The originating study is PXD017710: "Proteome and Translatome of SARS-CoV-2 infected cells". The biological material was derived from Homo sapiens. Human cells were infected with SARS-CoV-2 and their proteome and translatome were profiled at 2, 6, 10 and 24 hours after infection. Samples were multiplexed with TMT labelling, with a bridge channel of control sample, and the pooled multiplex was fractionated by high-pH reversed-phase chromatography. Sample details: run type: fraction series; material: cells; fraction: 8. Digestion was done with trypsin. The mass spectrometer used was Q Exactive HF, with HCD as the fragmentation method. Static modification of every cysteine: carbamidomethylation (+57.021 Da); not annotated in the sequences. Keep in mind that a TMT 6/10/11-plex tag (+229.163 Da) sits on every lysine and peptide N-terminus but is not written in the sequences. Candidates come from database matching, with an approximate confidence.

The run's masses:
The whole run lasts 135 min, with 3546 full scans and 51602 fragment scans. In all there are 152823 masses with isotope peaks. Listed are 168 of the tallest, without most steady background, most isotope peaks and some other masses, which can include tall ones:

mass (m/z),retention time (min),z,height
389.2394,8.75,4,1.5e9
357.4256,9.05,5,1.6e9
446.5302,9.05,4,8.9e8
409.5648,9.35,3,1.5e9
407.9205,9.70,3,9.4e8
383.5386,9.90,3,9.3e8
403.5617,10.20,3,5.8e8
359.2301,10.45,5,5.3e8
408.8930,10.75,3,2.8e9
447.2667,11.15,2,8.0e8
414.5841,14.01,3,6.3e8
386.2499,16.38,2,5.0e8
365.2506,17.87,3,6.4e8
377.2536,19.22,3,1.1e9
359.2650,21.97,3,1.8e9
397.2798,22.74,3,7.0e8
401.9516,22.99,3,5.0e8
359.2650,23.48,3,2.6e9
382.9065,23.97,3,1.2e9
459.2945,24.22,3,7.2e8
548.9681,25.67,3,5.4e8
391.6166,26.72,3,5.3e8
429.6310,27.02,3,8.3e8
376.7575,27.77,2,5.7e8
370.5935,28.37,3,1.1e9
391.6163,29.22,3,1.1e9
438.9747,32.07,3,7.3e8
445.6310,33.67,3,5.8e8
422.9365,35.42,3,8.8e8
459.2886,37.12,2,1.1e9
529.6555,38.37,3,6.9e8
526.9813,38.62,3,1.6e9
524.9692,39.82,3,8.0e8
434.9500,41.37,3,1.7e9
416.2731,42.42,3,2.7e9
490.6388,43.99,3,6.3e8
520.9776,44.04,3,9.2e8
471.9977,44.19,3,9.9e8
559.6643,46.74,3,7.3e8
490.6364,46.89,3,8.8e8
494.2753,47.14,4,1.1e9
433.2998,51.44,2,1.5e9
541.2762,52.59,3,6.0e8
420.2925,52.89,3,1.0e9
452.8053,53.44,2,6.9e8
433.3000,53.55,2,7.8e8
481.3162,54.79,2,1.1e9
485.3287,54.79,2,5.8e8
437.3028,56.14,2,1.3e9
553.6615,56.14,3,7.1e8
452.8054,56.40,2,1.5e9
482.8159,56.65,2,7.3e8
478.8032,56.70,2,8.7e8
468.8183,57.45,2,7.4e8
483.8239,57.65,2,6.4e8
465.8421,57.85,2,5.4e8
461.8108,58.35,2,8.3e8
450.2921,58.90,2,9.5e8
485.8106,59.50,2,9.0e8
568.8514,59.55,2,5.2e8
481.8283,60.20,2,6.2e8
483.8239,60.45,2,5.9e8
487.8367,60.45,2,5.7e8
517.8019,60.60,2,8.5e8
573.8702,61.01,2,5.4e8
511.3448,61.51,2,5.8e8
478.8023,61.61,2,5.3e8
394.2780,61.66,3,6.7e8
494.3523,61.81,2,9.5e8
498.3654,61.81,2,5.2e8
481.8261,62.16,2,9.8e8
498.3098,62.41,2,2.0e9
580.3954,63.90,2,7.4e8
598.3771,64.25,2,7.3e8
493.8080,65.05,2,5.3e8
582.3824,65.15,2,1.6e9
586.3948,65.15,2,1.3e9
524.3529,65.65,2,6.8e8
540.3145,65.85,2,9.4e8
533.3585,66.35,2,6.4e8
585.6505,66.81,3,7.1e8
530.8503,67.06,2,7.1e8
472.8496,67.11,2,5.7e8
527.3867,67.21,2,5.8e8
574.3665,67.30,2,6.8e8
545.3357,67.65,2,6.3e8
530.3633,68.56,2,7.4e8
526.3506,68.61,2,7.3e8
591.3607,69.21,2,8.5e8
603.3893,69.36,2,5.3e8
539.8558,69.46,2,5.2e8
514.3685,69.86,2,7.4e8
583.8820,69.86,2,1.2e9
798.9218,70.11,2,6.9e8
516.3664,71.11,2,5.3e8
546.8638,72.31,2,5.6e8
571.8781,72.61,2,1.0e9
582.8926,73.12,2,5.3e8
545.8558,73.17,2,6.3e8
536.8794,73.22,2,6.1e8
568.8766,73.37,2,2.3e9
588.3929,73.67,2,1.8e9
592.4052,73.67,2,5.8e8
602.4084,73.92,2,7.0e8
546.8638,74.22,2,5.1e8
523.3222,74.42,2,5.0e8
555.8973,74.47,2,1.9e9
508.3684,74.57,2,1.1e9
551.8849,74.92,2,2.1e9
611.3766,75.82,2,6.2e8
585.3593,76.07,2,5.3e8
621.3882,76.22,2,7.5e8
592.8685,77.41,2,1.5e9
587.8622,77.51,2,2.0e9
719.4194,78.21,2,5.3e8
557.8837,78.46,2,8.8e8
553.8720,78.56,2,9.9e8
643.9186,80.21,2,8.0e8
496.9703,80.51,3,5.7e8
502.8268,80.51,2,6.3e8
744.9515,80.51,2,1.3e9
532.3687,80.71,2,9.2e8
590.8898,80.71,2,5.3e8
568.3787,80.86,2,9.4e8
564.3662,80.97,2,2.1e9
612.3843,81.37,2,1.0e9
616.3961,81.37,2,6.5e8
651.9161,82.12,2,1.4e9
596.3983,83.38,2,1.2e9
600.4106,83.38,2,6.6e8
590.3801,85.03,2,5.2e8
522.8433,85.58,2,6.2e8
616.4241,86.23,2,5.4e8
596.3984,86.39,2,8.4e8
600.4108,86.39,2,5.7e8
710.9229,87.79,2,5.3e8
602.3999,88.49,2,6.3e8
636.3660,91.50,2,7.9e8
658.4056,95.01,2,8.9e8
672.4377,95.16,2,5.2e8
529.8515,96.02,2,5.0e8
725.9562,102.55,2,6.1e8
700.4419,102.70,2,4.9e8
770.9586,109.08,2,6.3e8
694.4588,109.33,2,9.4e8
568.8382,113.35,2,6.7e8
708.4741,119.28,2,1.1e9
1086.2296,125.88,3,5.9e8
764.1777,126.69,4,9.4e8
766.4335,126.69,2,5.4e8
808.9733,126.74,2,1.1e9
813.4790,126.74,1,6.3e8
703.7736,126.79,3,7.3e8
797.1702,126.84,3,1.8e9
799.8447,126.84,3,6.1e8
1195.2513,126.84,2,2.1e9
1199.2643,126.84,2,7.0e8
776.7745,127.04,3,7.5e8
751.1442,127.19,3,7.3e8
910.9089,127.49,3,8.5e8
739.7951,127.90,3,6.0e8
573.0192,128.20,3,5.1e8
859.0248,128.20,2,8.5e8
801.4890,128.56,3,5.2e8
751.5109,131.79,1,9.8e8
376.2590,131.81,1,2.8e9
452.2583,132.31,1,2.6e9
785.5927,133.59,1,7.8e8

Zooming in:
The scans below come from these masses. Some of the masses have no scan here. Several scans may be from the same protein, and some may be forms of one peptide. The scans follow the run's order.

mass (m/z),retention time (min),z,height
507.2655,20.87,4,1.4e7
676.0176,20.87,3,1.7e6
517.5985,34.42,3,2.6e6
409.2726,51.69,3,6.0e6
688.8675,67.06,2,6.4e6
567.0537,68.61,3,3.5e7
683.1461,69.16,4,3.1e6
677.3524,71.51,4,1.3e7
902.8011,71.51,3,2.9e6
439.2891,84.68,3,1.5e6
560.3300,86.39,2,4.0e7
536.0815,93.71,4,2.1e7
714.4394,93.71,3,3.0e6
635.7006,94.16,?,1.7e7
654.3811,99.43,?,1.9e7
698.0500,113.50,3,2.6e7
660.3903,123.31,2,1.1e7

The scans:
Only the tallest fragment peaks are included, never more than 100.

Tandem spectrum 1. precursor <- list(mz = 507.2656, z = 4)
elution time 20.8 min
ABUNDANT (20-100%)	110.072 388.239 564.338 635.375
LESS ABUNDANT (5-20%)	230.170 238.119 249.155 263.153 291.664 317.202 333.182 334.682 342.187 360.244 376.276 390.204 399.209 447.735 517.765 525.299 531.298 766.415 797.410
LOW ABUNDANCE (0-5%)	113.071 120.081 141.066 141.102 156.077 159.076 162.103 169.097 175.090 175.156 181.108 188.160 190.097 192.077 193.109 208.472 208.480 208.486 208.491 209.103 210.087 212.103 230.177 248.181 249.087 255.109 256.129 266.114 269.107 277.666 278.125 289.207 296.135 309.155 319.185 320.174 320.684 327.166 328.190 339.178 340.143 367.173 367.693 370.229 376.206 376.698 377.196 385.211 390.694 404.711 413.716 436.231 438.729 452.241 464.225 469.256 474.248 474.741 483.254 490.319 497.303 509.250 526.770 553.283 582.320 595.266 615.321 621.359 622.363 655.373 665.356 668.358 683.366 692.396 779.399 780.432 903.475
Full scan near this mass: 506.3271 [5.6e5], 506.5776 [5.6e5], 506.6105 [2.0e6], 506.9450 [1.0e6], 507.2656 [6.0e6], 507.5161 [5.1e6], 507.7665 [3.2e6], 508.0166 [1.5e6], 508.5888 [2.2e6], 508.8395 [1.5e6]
Explained peaks:
* 110.072 = immonium H
* 141.066 = internal-GT-H2O
* 141.102 = internal-PA-CO
* 159.076 = internal-GT
* 169.097 = internal-PA
* 181.108 = internal-AH-CO
* 209.103 = internal-AH
* 212.103 = internal-NP
* 230.170 = tag ion
* 238.119 = internal-PAS-H2O
* 256.129 = internal-PAS
* 263.153 = b3²⁺
* 269.107 = internal-HM
* 278.125 = internal-HGT-H2O
* 289.207 = a1
* 291.664 = b4²⁺
* 296.135 = internal-HGT
* 317.202 = b1
* 327.166 = internal-PASA
* 333.182 = b5-H2O²⁺
* 340.143 = internal-AHM
* 342.187 = b5²⁺
* 360.244 = a2
* 367.173 = internal-AHGT
* 370.229 = b2-H2O
* 376.276 = y1
* 388.239 = b2
* 390.204 = b6-H2O²⁺
* 390.694 = b6-NH3²⁺
* 399.209 = b6²⁺
* 438.729 = b7-H2O²⁺
* 447.735 = b7²⁺
* 452.241 = y6²⁺
* 464.225 = internal-PASAH
* 474.248 = b8-H2O²⁺
* 474.741 = b8-NH3²⁺
* 483.254 = b8²⁺
* 497.303 = a3
* 517.765 = b9-H2O²⁺
* 525.299 = b3
* 526.770 = b9²⁺
* 553.283 = b10-H2O²⁺
* 564.338 = y3
* 582.320 = b4
* 595.266 = internal-PASAHM
* 615.321 = y10²⁺
* 635.375 = y4
* 655.373 = a5
* 665.356 = b5-H2O
* 683.366 = b5
* 766.415 = y5
* 779.399 = b6-H2O
* 797.410 = b6
* 903.475 = y6
Match: SAHGTNPASAHMAGMK
Certainty: very strong, 99%
Protein: Glycine dehydrogenase (decarboxylating), mitochondrial (GLDC, P23378)

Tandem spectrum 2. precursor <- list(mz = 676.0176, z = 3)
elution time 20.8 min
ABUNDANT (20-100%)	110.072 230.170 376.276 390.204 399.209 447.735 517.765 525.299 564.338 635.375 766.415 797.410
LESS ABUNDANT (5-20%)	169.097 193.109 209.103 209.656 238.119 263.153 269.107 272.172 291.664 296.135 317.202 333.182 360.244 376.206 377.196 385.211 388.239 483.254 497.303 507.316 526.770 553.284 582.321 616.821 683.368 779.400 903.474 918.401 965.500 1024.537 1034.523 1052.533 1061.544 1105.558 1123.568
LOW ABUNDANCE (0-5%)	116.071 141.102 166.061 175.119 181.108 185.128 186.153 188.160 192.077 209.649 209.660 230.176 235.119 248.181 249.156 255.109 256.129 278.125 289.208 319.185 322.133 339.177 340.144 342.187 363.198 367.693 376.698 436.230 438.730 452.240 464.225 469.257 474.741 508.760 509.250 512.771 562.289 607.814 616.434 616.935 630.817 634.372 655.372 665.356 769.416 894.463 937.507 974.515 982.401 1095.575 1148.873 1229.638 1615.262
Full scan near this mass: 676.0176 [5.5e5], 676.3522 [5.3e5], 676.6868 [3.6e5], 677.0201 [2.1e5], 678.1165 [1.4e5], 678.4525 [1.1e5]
Same neutral mass as scan 1, in a different charge state and at about the same time. The peaks in common include that scan's b8²⁺, b9²⁺, y1, y3, y4, y5, y6 and y6²⁺.
Explained peaks:
* 110.072 = immonium H
* 141.102 = internal-PA-CO
* 169.097 = internal-PA
* 181.108 = internal-AH-CO
* 209.103 = internal-AH
* 230.170 = tag ion
* 238.119 = internal-PAS-H2O
* 256.129 = internal-PAS
* 263.153 = b3²⁺
* 269.107 = internal-HM
* 278.125 = internal-HGT-H2O
* 289.208 = a1
* 291.664 = b4²⁺
* 296.135 = internal-HGT
* 317.202 = b1
* 333.182 = b5-H2O²⁺
* 340.144 = internal-AHM
* 342.187 = b5²⁺
* 360.244 = a2
* 376.276 = y1
* 388.239 = b2
* 390.204 = b6-H2O²⁺
* 399.209 = b6²⁺
* 438.730 = b7-H2O²⁺
* 447.735 = b7²⁺
* 452.240 = y6²⁺
* 464.225 = internal-PASAH
* 474.741 = b8-NH3²⁺
* 483.254 = b8²⁺
* 497.303 = a3
* 507.316 = y2
* 517.765 = b9-H2O²⁺
* 525.299 = b3
* 526.770 = b9²⁺
* 553.284 = b10-H2O²⁺
* 562.289 = b10²⁺
* 564.338 = y3
* 582.321 = b4
* 630.817 = b11²⁺
* 635.375 = y4
* 655.372 = a5
* 665.356 = b5-H2O
* 683.368 = b5
* 766.415 = y5
* 769.416 = a6
* 779.400 = b6-H2O
* 797.410 = b6
* 894.463 = b7
* 903.474 = y6
* 937.507 = a8
* 965.500 = b8
* 974.515 = y7
* 1024.537 = a9
* 1034.523 = b9-H2O
* 1052.533 = b9
* 1061.544 = y8
* 1095.575 = a10
* 1105.558 = b10-H2O
* 1123.568 = b10
* 1229.638 = y10
Match: SAHGTNPASAHMAGMK
Certainty: very strong, 99%
Protein: Glycine dehydrogenase (decarboxylating), mitochondrial (GLDC, P23378)

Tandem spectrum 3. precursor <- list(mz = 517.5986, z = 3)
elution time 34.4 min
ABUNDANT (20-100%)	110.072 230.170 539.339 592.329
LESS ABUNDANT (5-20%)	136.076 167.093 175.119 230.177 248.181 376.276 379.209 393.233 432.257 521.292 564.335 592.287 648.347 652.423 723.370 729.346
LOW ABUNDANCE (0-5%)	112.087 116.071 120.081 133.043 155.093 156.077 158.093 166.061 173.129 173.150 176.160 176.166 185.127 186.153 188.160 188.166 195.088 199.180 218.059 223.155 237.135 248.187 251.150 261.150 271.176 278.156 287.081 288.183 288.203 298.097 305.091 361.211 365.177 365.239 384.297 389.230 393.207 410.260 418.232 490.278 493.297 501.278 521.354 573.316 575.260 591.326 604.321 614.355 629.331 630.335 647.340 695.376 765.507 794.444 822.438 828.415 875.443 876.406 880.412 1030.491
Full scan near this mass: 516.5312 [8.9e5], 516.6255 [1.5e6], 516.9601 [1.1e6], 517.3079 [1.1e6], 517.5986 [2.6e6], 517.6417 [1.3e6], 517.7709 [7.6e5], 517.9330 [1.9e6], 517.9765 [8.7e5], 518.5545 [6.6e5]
Explained peaks:
* 110.072 = immonium H
* 112.087 = immonium R-NH3
* 133.043 = immonium C(cam)
* 136.076 = immonium Y
* 158.093 = y1-NH3
* 175.119 = y1
* 218.059 = internal-CG
* 230.170 = tag ion
* 237.135 = internal-VH
* 271.176 = y2-NH3
* 287.081 = internal-CGS-H2O
* 288.203 = y2
* 298.097 = internal-HC
* 305.091 = internal-CGS
* 365.177 = y6²⁺
* 365.239 = a1
* 393.233 = b1
* 432.257 = y4
* 493.297 = a2
* 521.292 = b2
* 564.335 = a3
* 575.260 = y5-NH3
* 592.287 = y5
* 592.329 = b3
* 695.376 = a4
* 723.370 = b4
* 729.346 = y6
* 794.444 = a5
* 822.438 = b5
* 828.415 = y7
* 1030.491 = y9
Match: YQAMVHCGSIR
Certainty: very strong, 99%
Protein: GTP-binding protein 1 (GTPBP1, O00178)

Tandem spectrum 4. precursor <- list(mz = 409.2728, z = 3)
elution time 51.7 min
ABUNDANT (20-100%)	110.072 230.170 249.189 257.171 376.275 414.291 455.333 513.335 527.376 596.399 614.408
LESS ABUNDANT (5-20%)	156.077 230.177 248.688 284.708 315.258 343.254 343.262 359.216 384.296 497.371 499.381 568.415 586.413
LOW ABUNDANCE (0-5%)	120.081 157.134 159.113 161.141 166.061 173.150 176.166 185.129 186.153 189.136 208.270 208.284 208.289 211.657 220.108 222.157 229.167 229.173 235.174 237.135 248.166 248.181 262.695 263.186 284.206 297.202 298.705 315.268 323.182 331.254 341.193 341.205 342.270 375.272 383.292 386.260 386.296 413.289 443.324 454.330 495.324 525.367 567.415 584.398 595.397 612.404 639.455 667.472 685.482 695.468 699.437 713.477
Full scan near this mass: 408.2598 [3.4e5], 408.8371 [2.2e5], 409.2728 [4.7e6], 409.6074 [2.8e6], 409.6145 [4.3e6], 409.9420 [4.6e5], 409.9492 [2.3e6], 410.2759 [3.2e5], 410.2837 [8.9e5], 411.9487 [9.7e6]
Explained peaks:
* 110.072 = immonium H
* 157.134 = internal-AL-CO
* 185.129 = internal-AL
* 230.170 = tag ion
* 237.135 = internal-VH
* 257.171 = y2²⁺
* 315.258 = a1
* 343.254 = b1
* 376.275 = y1
* 386.296 = a2
* 414.291 = b2
* 495.324 = y2-H2O
* 499.381 = a3
* 513.335 = y2
* 527.376 = b3
* 586.413 = a4
* 596.399 = b4-H2O
* 612.404 = y3
* 614.408 = b4
* 685.482 = a5
* 695.468 = b5-H2O
* 699.437 = y4
* 713.477 = b5
Match: IALSVHK
Certainty: very strong, 99%
Protein: Collagen alpha-1(V) chain (COL5A1, P20908)

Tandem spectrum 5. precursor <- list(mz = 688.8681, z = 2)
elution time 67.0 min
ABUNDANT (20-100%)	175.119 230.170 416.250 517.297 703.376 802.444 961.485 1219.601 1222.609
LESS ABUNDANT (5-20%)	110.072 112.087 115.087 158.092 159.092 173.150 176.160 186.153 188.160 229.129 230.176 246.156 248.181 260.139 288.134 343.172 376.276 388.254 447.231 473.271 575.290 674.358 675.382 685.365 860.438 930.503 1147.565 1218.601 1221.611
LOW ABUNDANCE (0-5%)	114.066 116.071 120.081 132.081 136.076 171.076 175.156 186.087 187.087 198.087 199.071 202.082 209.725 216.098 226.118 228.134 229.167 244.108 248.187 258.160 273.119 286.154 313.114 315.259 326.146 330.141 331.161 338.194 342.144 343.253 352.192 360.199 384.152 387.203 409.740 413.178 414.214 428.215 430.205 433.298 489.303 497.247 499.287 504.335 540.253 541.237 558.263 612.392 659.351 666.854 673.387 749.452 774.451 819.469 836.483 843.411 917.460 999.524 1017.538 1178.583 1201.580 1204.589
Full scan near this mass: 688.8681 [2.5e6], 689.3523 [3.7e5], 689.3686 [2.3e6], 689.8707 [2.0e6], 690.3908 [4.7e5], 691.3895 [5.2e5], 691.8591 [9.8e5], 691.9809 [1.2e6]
Explained peaks:
* 112.087 = immonium R-NH3
* 158.092 = y1-NH3
* 159.092 = immonium W
* 175.119 = y1
* 229.129 = y2-NH3
* 230.170 = tag ion
* 246.156 = y2
* 273.119 = internal-SNA
* 330.141 = internal-QSN
* 343.172 = y3-NH3
* 360.199 = y3
* 387.203 = internal-TWV
* 388.254 = a1
* 414.214 = internal-WVQ
* 416.250 = b1
* 430.205 = y4-NH3
* 447.231 = y4
* 489.303 = a2
* 499.287 = b2-H2O
* 517.297 = b2
* 558.263 = y5-NH3
* 575.290 = y5
* 674.358 = y6
* 675.382 = a3
* 685.365 = b3-H2O
* 703.376 = b3
* 774.451 = a4
* 802.444 = b4
* 843.411 = y7-NH3
* 860.438 = y7
* 930.503 = b5
* 961.485 = y8
* 999.524 = b6-H2O
* 1017.538 = b6
Match: WTWVQSNAR
Certainty: very strong, 99%
Protein: Aryl hydrocarbon receptor (AHR, P35869)

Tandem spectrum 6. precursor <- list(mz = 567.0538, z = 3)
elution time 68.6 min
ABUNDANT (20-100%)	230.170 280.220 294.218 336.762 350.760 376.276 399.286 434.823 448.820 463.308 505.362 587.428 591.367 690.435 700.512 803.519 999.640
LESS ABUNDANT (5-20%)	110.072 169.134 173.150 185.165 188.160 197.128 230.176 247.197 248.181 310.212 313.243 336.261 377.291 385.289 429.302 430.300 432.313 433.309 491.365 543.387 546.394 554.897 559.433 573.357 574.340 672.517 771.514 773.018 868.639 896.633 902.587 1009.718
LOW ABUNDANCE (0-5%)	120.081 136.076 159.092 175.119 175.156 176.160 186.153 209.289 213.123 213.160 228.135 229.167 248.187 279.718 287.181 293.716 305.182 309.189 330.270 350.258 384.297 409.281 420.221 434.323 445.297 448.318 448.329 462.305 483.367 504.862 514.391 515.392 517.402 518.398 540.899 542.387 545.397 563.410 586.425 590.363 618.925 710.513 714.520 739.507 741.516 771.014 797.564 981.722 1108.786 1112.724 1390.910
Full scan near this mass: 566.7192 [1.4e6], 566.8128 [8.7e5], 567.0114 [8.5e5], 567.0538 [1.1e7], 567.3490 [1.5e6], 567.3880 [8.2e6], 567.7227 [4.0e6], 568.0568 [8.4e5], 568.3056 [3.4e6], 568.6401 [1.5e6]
Explained peaks:
* 169.134 = internal-PV-CO
* 185.165 = internal-VL-CO
* 197.128 = internal-PV
* 213.160 = internal-VL
* 228.135 = internal-VQ
* 230.170 = tag ion
* 287.181 = y3-H2O²⁺
* 294.218 = b1²⁺
* 310.212 = internal-IPV
* 350.760 = b2²⁺
* 376.276 = y1
* 399.286 = b3²⁺
* 409.281 = internal-PVLV
* 445.297 = y2-H2O
* 448.820 = b4²⁺
* 463.308 = y2
* 505.362 = b5²⁺
* 554.897 = b6²⁺
* 559.433 = a1
* 573.357 = y3-H2O
* 574.340 = y3-NH3
* 587.428 = b1
* 591.367 = y3
* 618.925 = b7²⁺
* 672.517 = a2
* 690.435 = y4
* 700.512 = b2
* 797.564 = b3
* 803.519 = y5
* 868.639 = a4
* 896.633 = b4
* 902.587 = y6
* 981.722 = a5
* 999.640 = y7
* 1009.718 = b5
* 1108.786 = b6
* 1112.724 = y8
Match: KIPVLVQSK
Certainty: very strong, 99%
Protein: GTP-binding protein 1 (GTPBP1, O00178)

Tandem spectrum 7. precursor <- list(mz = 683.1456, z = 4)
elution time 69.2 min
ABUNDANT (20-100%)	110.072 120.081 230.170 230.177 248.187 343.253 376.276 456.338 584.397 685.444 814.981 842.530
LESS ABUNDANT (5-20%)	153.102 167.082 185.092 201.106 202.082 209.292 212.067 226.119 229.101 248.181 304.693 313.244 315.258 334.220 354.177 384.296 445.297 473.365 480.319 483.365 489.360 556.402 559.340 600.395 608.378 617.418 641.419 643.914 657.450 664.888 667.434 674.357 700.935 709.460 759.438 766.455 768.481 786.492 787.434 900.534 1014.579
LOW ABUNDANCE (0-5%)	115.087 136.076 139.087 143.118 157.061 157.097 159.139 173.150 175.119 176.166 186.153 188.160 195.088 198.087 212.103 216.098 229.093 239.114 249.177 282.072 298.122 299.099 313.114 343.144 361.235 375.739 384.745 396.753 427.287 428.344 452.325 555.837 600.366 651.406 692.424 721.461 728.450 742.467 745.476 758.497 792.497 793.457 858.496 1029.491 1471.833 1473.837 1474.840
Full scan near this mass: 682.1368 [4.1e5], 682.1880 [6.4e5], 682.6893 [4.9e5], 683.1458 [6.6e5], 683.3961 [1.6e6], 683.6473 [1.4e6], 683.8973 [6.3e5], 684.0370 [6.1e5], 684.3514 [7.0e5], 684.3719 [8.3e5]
Explained peaks:
* 230.170 = tag ion
* 315.258 = a1
* 343.144 = internal-PMN
* 343.253 = b1
* 354.177 = internal-PQQ
* 376.276 = y1
* 428.344 = a2
* 456.338 = b2
* 489.360 = y2
* 556.402 = a3
* 559.340 = internal-NSK
* 584.397 = b3
* 600.395 = y6²⁺
* 617.418 = y3
* 643.914 = y7²⁺
* 657.450 = a4
* 667.434 = b4-H2O
* 685.444 = b4
* 692.424 = y8-NH3²⁺
* 700.935 = y8²⁺
* 728.450 = y4-NH3
* 745.476 = y4
* 758.497 = a5
* 766.455 = y9²⁺
* 768.481 = b5-H2O
* 786.492 = b5
* 787.434 = internal-PMNSK
* 814.981 = y10²⁺
* 842.530 = y5
* 858.496 = y11²⁺
* 900.534 = b6
* 1014.579 = b7
Match: LLQTTNNSPMNSKPQQIK
Certainty: very strong, 99%
Protein: GTP-binding protein 1 (GTPBP1, O00178)

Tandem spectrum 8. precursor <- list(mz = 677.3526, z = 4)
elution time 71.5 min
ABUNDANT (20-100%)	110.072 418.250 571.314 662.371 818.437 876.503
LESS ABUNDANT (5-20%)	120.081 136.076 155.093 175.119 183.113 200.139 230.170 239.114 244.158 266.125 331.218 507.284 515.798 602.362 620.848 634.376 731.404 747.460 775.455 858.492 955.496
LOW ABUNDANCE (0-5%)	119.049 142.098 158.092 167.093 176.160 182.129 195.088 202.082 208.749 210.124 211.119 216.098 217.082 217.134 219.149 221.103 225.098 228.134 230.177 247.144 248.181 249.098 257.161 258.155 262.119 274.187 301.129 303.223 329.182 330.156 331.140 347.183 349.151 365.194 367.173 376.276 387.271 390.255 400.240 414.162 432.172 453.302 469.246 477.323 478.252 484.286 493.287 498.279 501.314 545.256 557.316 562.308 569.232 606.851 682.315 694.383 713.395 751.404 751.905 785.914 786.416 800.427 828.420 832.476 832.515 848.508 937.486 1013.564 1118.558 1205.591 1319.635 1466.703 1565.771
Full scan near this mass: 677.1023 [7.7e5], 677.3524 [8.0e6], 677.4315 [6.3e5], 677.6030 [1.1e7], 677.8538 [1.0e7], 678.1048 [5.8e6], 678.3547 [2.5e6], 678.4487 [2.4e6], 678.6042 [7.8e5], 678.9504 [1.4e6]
Explained peaks:
* 110.072 = immonium H
* 120.081 = immonium F
* 136.076 = immonium Y
* 158.092 = y1-NH3
* 175.119 = y1
* 200.139 = internal-QV-CO
* 202.082 = internal-NS
* 211.119 = internal-TH-CO
* 216.098 = internal-TN
* 217.082 = internal-SE
* 219.149 = internal-VF-CO
* 221.103 = internal-TH-H2O
* 225.098 = internal-HS
* 228.134 = internal-QV
* 230.170 = tag ion
* 239.114 = internal-TH
* 247.144 = internal-VF
* 257.161 = y2-NH3
* 262.119 = internal-FN
* 266.125 = internal-HQ
* 274.187 = y2
* 301.129 = internal-YH
* 303.223 = a1
* 329.182 = internal-TNI
* 331.140 = internal-FNS-H2O
* 331.218 = b1
* 349.151 = internal-FNS
* 365.194 = internal-HQV
* 367.173 = internal-THQ
* 387.271 = y3
* 390.255 = a2
* 400.240 = b2-H2O
* 418.250 = b2
* 432.172 = internal-SETN
* 469.246 = y8-H2O²⁺
* 478.252 = y8²⁺
* 484.286 = y4-NH3
* 498.279 = b7-H2O²⁺
* 501.314 = y4
* 507.284 = b7²⁺
* 562.308 = b8-H2O²⁺
* 571.314 = b8²⁺
* 602.362 = y5
* 620.848 = b9²⁺
* 634.376 = a4
* 662.371 = b4
* 694.383 = b10²⁺
* 713.395 = y6-H2O
* 731.404 = y6
* 747.460 = a5
* 751.404 = b11²⁺
* 751.905 = b11²⁺+i
* 775.455 = b5
* 785.914 = b12-H2O²⁺
* 786.416 = b12-H2O²⁺+i
* 800.427 = y7-H2O
* 818.437 = y7
* 848.508 = a6
* 858.492 = b6-H2O
* 876.503 = b6
* 937.486 = y8-H2O
* 955.496 = y8
* 1013.564 = b7
* 1118.558 = y9
* 1205.591 = y10
* 1319.635 = y11
* 1466.703 = y12
* 1565.771 = y13
Match: TSPFLTHQVFNSYHSETNIVR
Certainty: very strong, 99%
Protein: Glycine dehydrogenase (decarboxylating), mitochondrial (GLDC, P23378)

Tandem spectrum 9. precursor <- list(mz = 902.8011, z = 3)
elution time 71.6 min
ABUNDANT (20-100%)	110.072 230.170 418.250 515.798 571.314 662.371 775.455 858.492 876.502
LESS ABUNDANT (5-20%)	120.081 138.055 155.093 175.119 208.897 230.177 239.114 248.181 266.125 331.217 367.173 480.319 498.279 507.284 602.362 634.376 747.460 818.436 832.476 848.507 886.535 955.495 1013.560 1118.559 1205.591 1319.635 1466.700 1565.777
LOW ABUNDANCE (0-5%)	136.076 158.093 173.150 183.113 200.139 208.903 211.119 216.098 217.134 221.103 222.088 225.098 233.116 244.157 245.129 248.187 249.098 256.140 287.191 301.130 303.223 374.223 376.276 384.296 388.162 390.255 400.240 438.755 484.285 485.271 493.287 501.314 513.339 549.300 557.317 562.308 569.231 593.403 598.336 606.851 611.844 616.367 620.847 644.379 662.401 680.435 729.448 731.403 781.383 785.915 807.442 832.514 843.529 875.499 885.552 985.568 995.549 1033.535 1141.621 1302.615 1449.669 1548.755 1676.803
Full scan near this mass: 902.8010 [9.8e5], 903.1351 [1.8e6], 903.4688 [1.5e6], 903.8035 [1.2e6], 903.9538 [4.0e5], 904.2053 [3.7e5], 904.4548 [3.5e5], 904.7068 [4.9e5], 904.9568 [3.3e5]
Same neutral mass as scan 8, at another charge and at about the same time. Shared peaks include that scan's y6, y7, y8, y9, y10, y11, y12 and y13.
Explained peaks:
* 110.072 = immonium H
* 120.081 = immonium F
* 136.076 = immonium Y
* 158.093 = y1-NH3
* 175.119 = y1
* 211.119 = internal-TH-CO
* 216.098 = internal-TN
* 217.134 = internal-PF-CO
* 221.103 = internal-TH-H2O
* 225.098 = internal-HS
* 230.170 = tag ion
* 239.114 = internal-TH
* 245.129 = internal-PF
* 266.125 = internal-HQ
* 301.130 = internal-YH
* 303.223 = a1
* 331.217 = b1
* 367.173 = internal-THQ
* 388.162 = internal-SYH
* 390.255 = a2
* 400.240 = b2-H2O
* 418.250 = b2
* 484.285 = y4-NH3
* 498.279 = b7-H2O²⁺
* 501.314 = y4
* 507.284 = b7²⁺
* 562.308 = b8-H2O²⁺
* 571.314 = b8²⁺
* 602.362 = y5
* 611.844 = b9-H2O²⁺
* 620.847 = b9²⁺
* 634.376 = a4
* 662.371 = b4
* 731.403 = y6
* 747.460 = a5
* 775.455 = b5
* 785.915 = b12-H2O²⁺
* 818.436 = y7
* 848.507 = a6
* 858.492 = b6-H2O
* 876.502 = b6
* 955.495 = y8
* 985.568 = a7
* 995.549 = b7-H2O
* 1013.560 = b7
* 1118.559 = y9
* 1141.621 = b8
* 1205.591 = y10
* 1302.615 = y11-NH3
* 1319.635 = y11
* 1449.669 = y12-NH3
* 1466.700 = y12
* 1548.755 = y13-NH3
* 1565.777 = y13
* 1676.803 = y14-NH3
Match: TSPFLTHQVFNSYHSETNIVR
Certainty: very strong, 99%
Protein: Glycine dehydrogenase (decarboxylating), mitochondrial (GLDC, P23378)

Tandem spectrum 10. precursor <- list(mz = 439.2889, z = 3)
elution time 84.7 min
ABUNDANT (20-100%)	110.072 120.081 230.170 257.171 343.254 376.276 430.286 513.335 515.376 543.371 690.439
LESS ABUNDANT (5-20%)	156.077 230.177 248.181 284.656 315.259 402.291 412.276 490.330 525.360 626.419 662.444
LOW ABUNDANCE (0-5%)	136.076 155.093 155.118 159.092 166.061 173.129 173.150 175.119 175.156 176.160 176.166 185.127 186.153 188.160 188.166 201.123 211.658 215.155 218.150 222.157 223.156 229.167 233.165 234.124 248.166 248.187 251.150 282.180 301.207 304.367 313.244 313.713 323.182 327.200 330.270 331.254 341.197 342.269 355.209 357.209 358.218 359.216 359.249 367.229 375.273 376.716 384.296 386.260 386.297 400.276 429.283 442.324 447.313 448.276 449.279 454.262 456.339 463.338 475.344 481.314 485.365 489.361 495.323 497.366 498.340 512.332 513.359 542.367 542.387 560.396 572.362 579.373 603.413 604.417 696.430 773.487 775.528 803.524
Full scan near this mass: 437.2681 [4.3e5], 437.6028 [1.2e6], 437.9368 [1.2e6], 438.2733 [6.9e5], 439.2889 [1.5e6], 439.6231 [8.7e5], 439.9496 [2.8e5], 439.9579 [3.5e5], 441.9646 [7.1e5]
Explained peaks:
* 110.072 = immonium H
* 120.081 = immonium F
* 173.129 = internal-SI-CO
* 201.123 = internal-SI
* 223.156 = internal-IH-CO
* 230.170 = tag ion
* 251.150 = internal-IH
* 257.171 = y2²⁺
* 313.713 = y3²⁺
* 315.259 = a1
* 343.254 = b1
* 359.249 = y1-NH3
* 376.276 = y1
* 402.291 = a2
* 412.276 = b2-H2O
* 430.286 = b2
* 495.323 = y2-H2O
* 513.335 = y2
* 515.376 = a3
* 525.360 = b3-H2O
* 543.371 = b3
* 626.419 = y3
* 662.444 = a4
* 690.439 = b4
* 773.487 = y4
* 775.528 = a5
* 803.524 = b5
Match: LSIFIHK
Certainty: very strong, 99%
Protein: Probable E3 ubiquitin-protein ligase HECTD4 (HECTD4, Q9Y4D8)

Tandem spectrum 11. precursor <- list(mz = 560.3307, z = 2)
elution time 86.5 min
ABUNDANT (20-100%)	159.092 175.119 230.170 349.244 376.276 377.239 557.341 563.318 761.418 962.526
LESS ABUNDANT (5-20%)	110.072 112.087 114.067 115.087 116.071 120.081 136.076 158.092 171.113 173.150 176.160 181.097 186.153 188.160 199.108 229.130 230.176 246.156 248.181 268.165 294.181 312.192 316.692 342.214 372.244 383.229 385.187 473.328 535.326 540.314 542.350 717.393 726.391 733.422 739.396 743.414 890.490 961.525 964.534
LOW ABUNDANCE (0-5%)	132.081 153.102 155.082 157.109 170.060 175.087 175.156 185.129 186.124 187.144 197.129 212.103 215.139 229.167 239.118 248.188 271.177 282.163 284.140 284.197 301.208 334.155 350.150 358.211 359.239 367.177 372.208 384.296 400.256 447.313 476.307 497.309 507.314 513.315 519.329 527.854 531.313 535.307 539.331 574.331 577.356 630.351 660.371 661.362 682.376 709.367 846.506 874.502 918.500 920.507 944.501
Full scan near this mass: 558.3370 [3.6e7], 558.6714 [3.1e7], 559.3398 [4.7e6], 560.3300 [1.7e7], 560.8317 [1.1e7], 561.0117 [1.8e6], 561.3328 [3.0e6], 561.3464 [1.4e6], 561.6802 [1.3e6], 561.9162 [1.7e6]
Explained peaks:
* 112.087 = immonium R-NH3
* 120.081 = immonium F
* 157.109 = y1-H2O
* 158.092 = y1-NH3
* 159.092 = immonium W
* 171.113 = internal-PT-CO
* 175.119 = y1
* 181.097 = internal-PT-H2O
* 185.129 = internal-IA
* 187.144 = internal-TI-CO
* 197.129 = internal-TI-H2O
* 199.108 = internal-PT
* 215.139 = internal-TI
* 229.130 = y2-NH3
* 230.170 = tag ion
* 246.156 = y2
* 284.140 = internal-WP
* 294.181 = internal-PTI-H2O
* 312.192 = internal-PTI
* 342.214 = y3-NH3
* 349.244 = a1
* 359.239 = y3
* 367.177 = internal-WPT-H2O
* 377.239 = b1
* 383.229 = internal-PTIA
* 385.187 = internal-WPT
* 535.326 = a2
* 539.331 = y5-H2O
* 540.314 = y5-NH3
* 557.341 = y5
* 563.318 = b2
* 660.371 = b3
* 726.391 = y6-NH3
* 733.422 = a4
* 743.414 = y6
* 761.418 = b4
* 846.506 = a5
* 874.502 = b5
Match: FWPTIAR
Certainty: very strong, 99%
Protein: Glycine dehydrogenase (decarboxylating), mitochondrial (GLDC, P23378)

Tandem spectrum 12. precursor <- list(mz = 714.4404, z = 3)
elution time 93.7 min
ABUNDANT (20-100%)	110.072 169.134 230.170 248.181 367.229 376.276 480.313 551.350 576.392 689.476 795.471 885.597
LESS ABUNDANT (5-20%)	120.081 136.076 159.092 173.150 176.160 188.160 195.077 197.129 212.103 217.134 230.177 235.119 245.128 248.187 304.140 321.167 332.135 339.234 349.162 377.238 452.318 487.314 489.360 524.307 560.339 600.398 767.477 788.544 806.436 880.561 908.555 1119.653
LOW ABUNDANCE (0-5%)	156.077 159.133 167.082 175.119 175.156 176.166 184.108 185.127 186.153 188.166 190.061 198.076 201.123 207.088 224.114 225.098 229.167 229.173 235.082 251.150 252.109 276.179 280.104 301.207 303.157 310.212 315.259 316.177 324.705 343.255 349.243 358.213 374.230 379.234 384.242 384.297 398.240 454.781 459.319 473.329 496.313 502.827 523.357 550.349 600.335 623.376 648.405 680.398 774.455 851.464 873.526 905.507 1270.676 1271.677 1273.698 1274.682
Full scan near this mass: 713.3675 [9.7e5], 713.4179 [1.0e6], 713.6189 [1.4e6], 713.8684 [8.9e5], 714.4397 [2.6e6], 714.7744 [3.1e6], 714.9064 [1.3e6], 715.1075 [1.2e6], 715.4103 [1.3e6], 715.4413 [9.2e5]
Explained peaks:
* 110.072 = immonium H
* 120.081 = immonium F
* 169.134 = internal-PV-CO
* 184.108 = internal-PN-CO
* 185.127 = internal-LA
* 197.129 = internal-PV
* 201.123 = internal-IS
* 212.103 = internal-PN
* 217.134 = internal-PF-CO
* 224.114 = internal-NH-CO
* 230.170 = tag ion
* 235.119 = internal-HP
* 245.128 = internal-PF
* 252.109 = internal-NH
* 276.179 = b3²⁺
* 310.212 = internal-PVI
* 324.705 = b4²⁺
* 339.234 = a1
* 349.162 = internal-PNH
* 358.213 = internal-PFL
* 367.229 = b1
* 376.276 = y1
* 398.240 = b5²⁺
* 452.318 = a2
* 454.781 = b6²⁺
* 480.313 = b2
* 489.360 = y2
* 502.827 = y7-H2O²⁺
* 523.357 = a3
* 551.350 = b3
* 576.392 = y3
* 648.405 = b4
* 689.476 = y4
* 767.477 = a5
* 774.455 = b12-H2O²⁺
* 788.544 = y5
* 795.471 = b5
* 880.561 = a6
* 885.597 = y6
* 908.555 = b6
* 1119.653 = b8
Match: HLAPFLPNHPVISLK
Certainty: very strong, 99%
Protein: Glycine dehydrogenase (decarboxylating), mitochondrial (GLDC, P23378)

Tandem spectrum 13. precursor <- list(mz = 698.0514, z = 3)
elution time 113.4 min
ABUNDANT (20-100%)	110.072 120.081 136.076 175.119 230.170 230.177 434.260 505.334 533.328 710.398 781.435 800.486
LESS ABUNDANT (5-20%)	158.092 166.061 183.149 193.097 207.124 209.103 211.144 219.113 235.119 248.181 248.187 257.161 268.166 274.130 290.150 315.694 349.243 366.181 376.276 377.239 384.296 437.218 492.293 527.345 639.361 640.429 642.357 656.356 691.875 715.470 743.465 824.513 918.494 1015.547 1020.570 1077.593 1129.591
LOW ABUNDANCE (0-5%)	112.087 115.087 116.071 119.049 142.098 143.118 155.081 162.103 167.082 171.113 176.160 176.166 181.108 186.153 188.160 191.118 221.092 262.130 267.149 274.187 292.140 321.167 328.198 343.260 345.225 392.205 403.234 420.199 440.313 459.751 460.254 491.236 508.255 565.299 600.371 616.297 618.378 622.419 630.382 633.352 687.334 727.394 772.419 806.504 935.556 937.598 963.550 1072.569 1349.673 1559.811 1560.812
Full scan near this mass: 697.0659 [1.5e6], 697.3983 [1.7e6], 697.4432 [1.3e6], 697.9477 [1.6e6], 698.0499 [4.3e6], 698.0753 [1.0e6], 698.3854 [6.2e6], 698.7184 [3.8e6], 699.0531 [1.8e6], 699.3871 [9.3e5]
Explained peaks:
* 110.072 = immonium H
* 112.087 = immonium R-NH3
* 120.081 = immonium F
* 136.076 = immonium Y
* 143.118 = internal-LG-CO
* 155.081 = internal-GP
* 158.092 = y1-NH3
* 171.113 = internal-LG
* 175.119 = y1
* 181.108 = internal-HA-CO
* 183.149 = internal-PL-CO
* 191.118 = internal-AF-CO
* 193.097 = internal-GY-CO
* 207.124 = internal-PH-CO
* 209.103 = internal-HA
* 211.144 = internal-PL
* 219.113 = internal-AF
* 221.092 = internal-GY
* 230.170 = tag ion
* 235.119 = internal-PH
* 257.161 = y2-NH3
* 268.166 = internal-PLG
* 274.187 = y2
* 290.150 = internal-AAF
* 292.140 = internal-GPH
* 328.198 = y3-NH3
* 345.225 = y3
* 349.243 = a1
* 366.181 = internal-AFF
* 377.239 = b1
* 434.260 = b2
* 437.218 = internal-AAFF
* 459.751 = y8²⁺
* 460.254 = y8²⁺+i
* 492.293 = y4
* 505.334 = a3
* 533.328 = b3
* 565.299 = y11²⁺
* 630.382 = b4
* 639.361 = y5
* 656.356 = b11²⁺
* 691.875 = b12²⁺
* 710.398 = y6
* 715.470 = a5
* 727.394 = b13²⁺
* 743.465 = b5
* 781.435 = y7
* 800.486 = b6
* 918.494 = y8
* 935.556 = a7
* 963.550 = b7
* 1015.547 = y9
* 1020.570 = b8
* 1072.569 = y10
* 1077.593 = b9
* 1129.591 = y11
* 1349.673 = y13
* 1559.811 = y15
* 1560.812 = y15+i
Match: FGVPLGYGGPHAAFFAVR
Certainty: very strong, 99%
Protein: Glycine dehydrogenase (decarboxylating), mitochondrial (GLDC, P23378)

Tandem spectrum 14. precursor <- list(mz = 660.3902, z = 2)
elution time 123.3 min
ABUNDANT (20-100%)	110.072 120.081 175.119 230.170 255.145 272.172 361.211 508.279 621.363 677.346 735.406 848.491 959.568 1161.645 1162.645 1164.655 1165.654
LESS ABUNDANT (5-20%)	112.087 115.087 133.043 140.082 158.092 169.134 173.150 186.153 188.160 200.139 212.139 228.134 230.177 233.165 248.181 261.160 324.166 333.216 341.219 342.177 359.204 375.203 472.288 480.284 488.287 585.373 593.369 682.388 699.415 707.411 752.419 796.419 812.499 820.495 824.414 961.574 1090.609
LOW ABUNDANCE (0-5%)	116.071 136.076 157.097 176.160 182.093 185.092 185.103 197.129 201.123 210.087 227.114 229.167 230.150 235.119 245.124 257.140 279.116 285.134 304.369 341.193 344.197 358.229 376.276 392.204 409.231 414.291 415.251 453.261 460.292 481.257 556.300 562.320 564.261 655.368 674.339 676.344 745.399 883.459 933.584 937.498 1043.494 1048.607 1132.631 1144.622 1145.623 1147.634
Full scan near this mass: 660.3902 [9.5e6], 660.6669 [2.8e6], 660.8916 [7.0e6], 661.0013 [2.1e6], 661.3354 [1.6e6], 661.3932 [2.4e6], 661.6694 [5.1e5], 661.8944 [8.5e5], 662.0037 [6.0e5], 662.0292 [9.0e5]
Explained peaks:
* 112.087 = immonium R-NH3
* 120.081 = immonium F
* 157.097 = internal-SP-CO
* 158.092 = y1-NH3
* 175.119 = y1
* 185.092 = internal-SP
* 201.123 = internal-LS
* 228.134 = y4-NH3²⁺
* 230.170 = tag ion
* 233.165 = internal-FL-CO
* 255.145 = y2-NH3
* 261.160 = internal-FL
* 272.172 = y2
* 333.216 = a1
* 341.193 = y3-H2O
* 341.219 = internal-LNL
* 342.177 = y3-NH3
* 359.204 = y3
* 361.211 = b1
* 375.203 = internal-FLN
* 472.288 = y4
* 480.284 = y8²⁺
* 488.287 = internal-FLNL
* 508.279 = b2
* 585.373 = y5
* 593.369 = a3
* 621.363 = b3
* 682.388 = y6-NH3
* 699.415 = y6
* 707.411 = a4
* 735.406 = b4
* 812.499 = y7
* 820.495 = a5
* 848.491 = b5
* 933.584 = a6
* 959.568 = y8
* 961.574 = b6
* 1048.607 = b7
Match: MFLNLLSPR
Certainty: very strong, 99%
Protein: GTP-binding protein 1 (GTPBP1, O00178)
Further peaks fit a co-eluting peptide: QGFDFLCMPVFHPR, 3+, precursor 660.67. Ions: y3 409.231, b2 415.251, y4 556.300, b3 562.320, y5 655.368, b4 677.346, y6 752.419, b5 824.414, y7 883.459, b6 937.498, y8 1043.494

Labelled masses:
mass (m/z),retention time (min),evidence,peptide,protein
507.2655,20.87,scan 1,SAHGTNPASAHMAGMK,GLDC
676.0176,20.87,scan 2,SAHGTNPASAHMAGMK,GLDC
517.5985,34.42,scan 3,YQAMVHCGSIR,GTPBP1
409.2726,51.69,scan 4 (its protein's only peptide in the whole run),IALSVHK,COL5A1 (rests on one peptide)
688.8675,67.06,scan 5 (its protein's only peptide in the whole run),WTWVQSNAR,AHR (rests on one peptide)
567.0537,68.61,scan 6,KIPVLVQSK,GTPBP1
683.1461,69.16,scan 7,LLQTTNNSPMNSKPQQIK,GTPBP1
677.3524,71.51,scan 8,TSPFLTHQVFNSYHSETNIVR,GLDC
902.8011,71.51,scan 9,TSPFLTHQVFNSYHSETNIVR,GLDC
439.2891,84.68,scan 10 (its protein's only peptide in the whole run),LSIFIHK,HECTD4 (rests on one peptide)
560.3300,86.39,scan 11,FWPTIAR,GLDC
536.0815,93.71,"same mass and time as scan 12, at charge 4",HLAPFLPNHPVISLK,GLDC
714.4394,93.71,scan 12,HLAPFLPNHPVISLK,GLDC
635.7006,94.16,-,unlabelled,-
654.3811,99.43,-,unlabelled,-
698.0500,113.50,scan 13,FGVPLGYGGPHAAFFAVR,GLDC
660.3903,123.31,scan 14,MFLNLLSPR,GTPBP1

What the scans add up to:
- Scans 1, 2, 8, 9, 11, 12 and 13: 5 peptides of Glycine dehydrogenase (decarboxylating), mitochondrial (GLDC, P23378). These scans cover residues 320-337, 516-536, 649-664, 775-789 and 982-988 of its 1020 residues.
- Scans 3, 6, 7 and 14: 4 peptides of GTP-binding protein 1 (GTPBP1, O00178). These scans cover residues 336-344, 378-386, 509-519 and 573-590 of its 669 residues.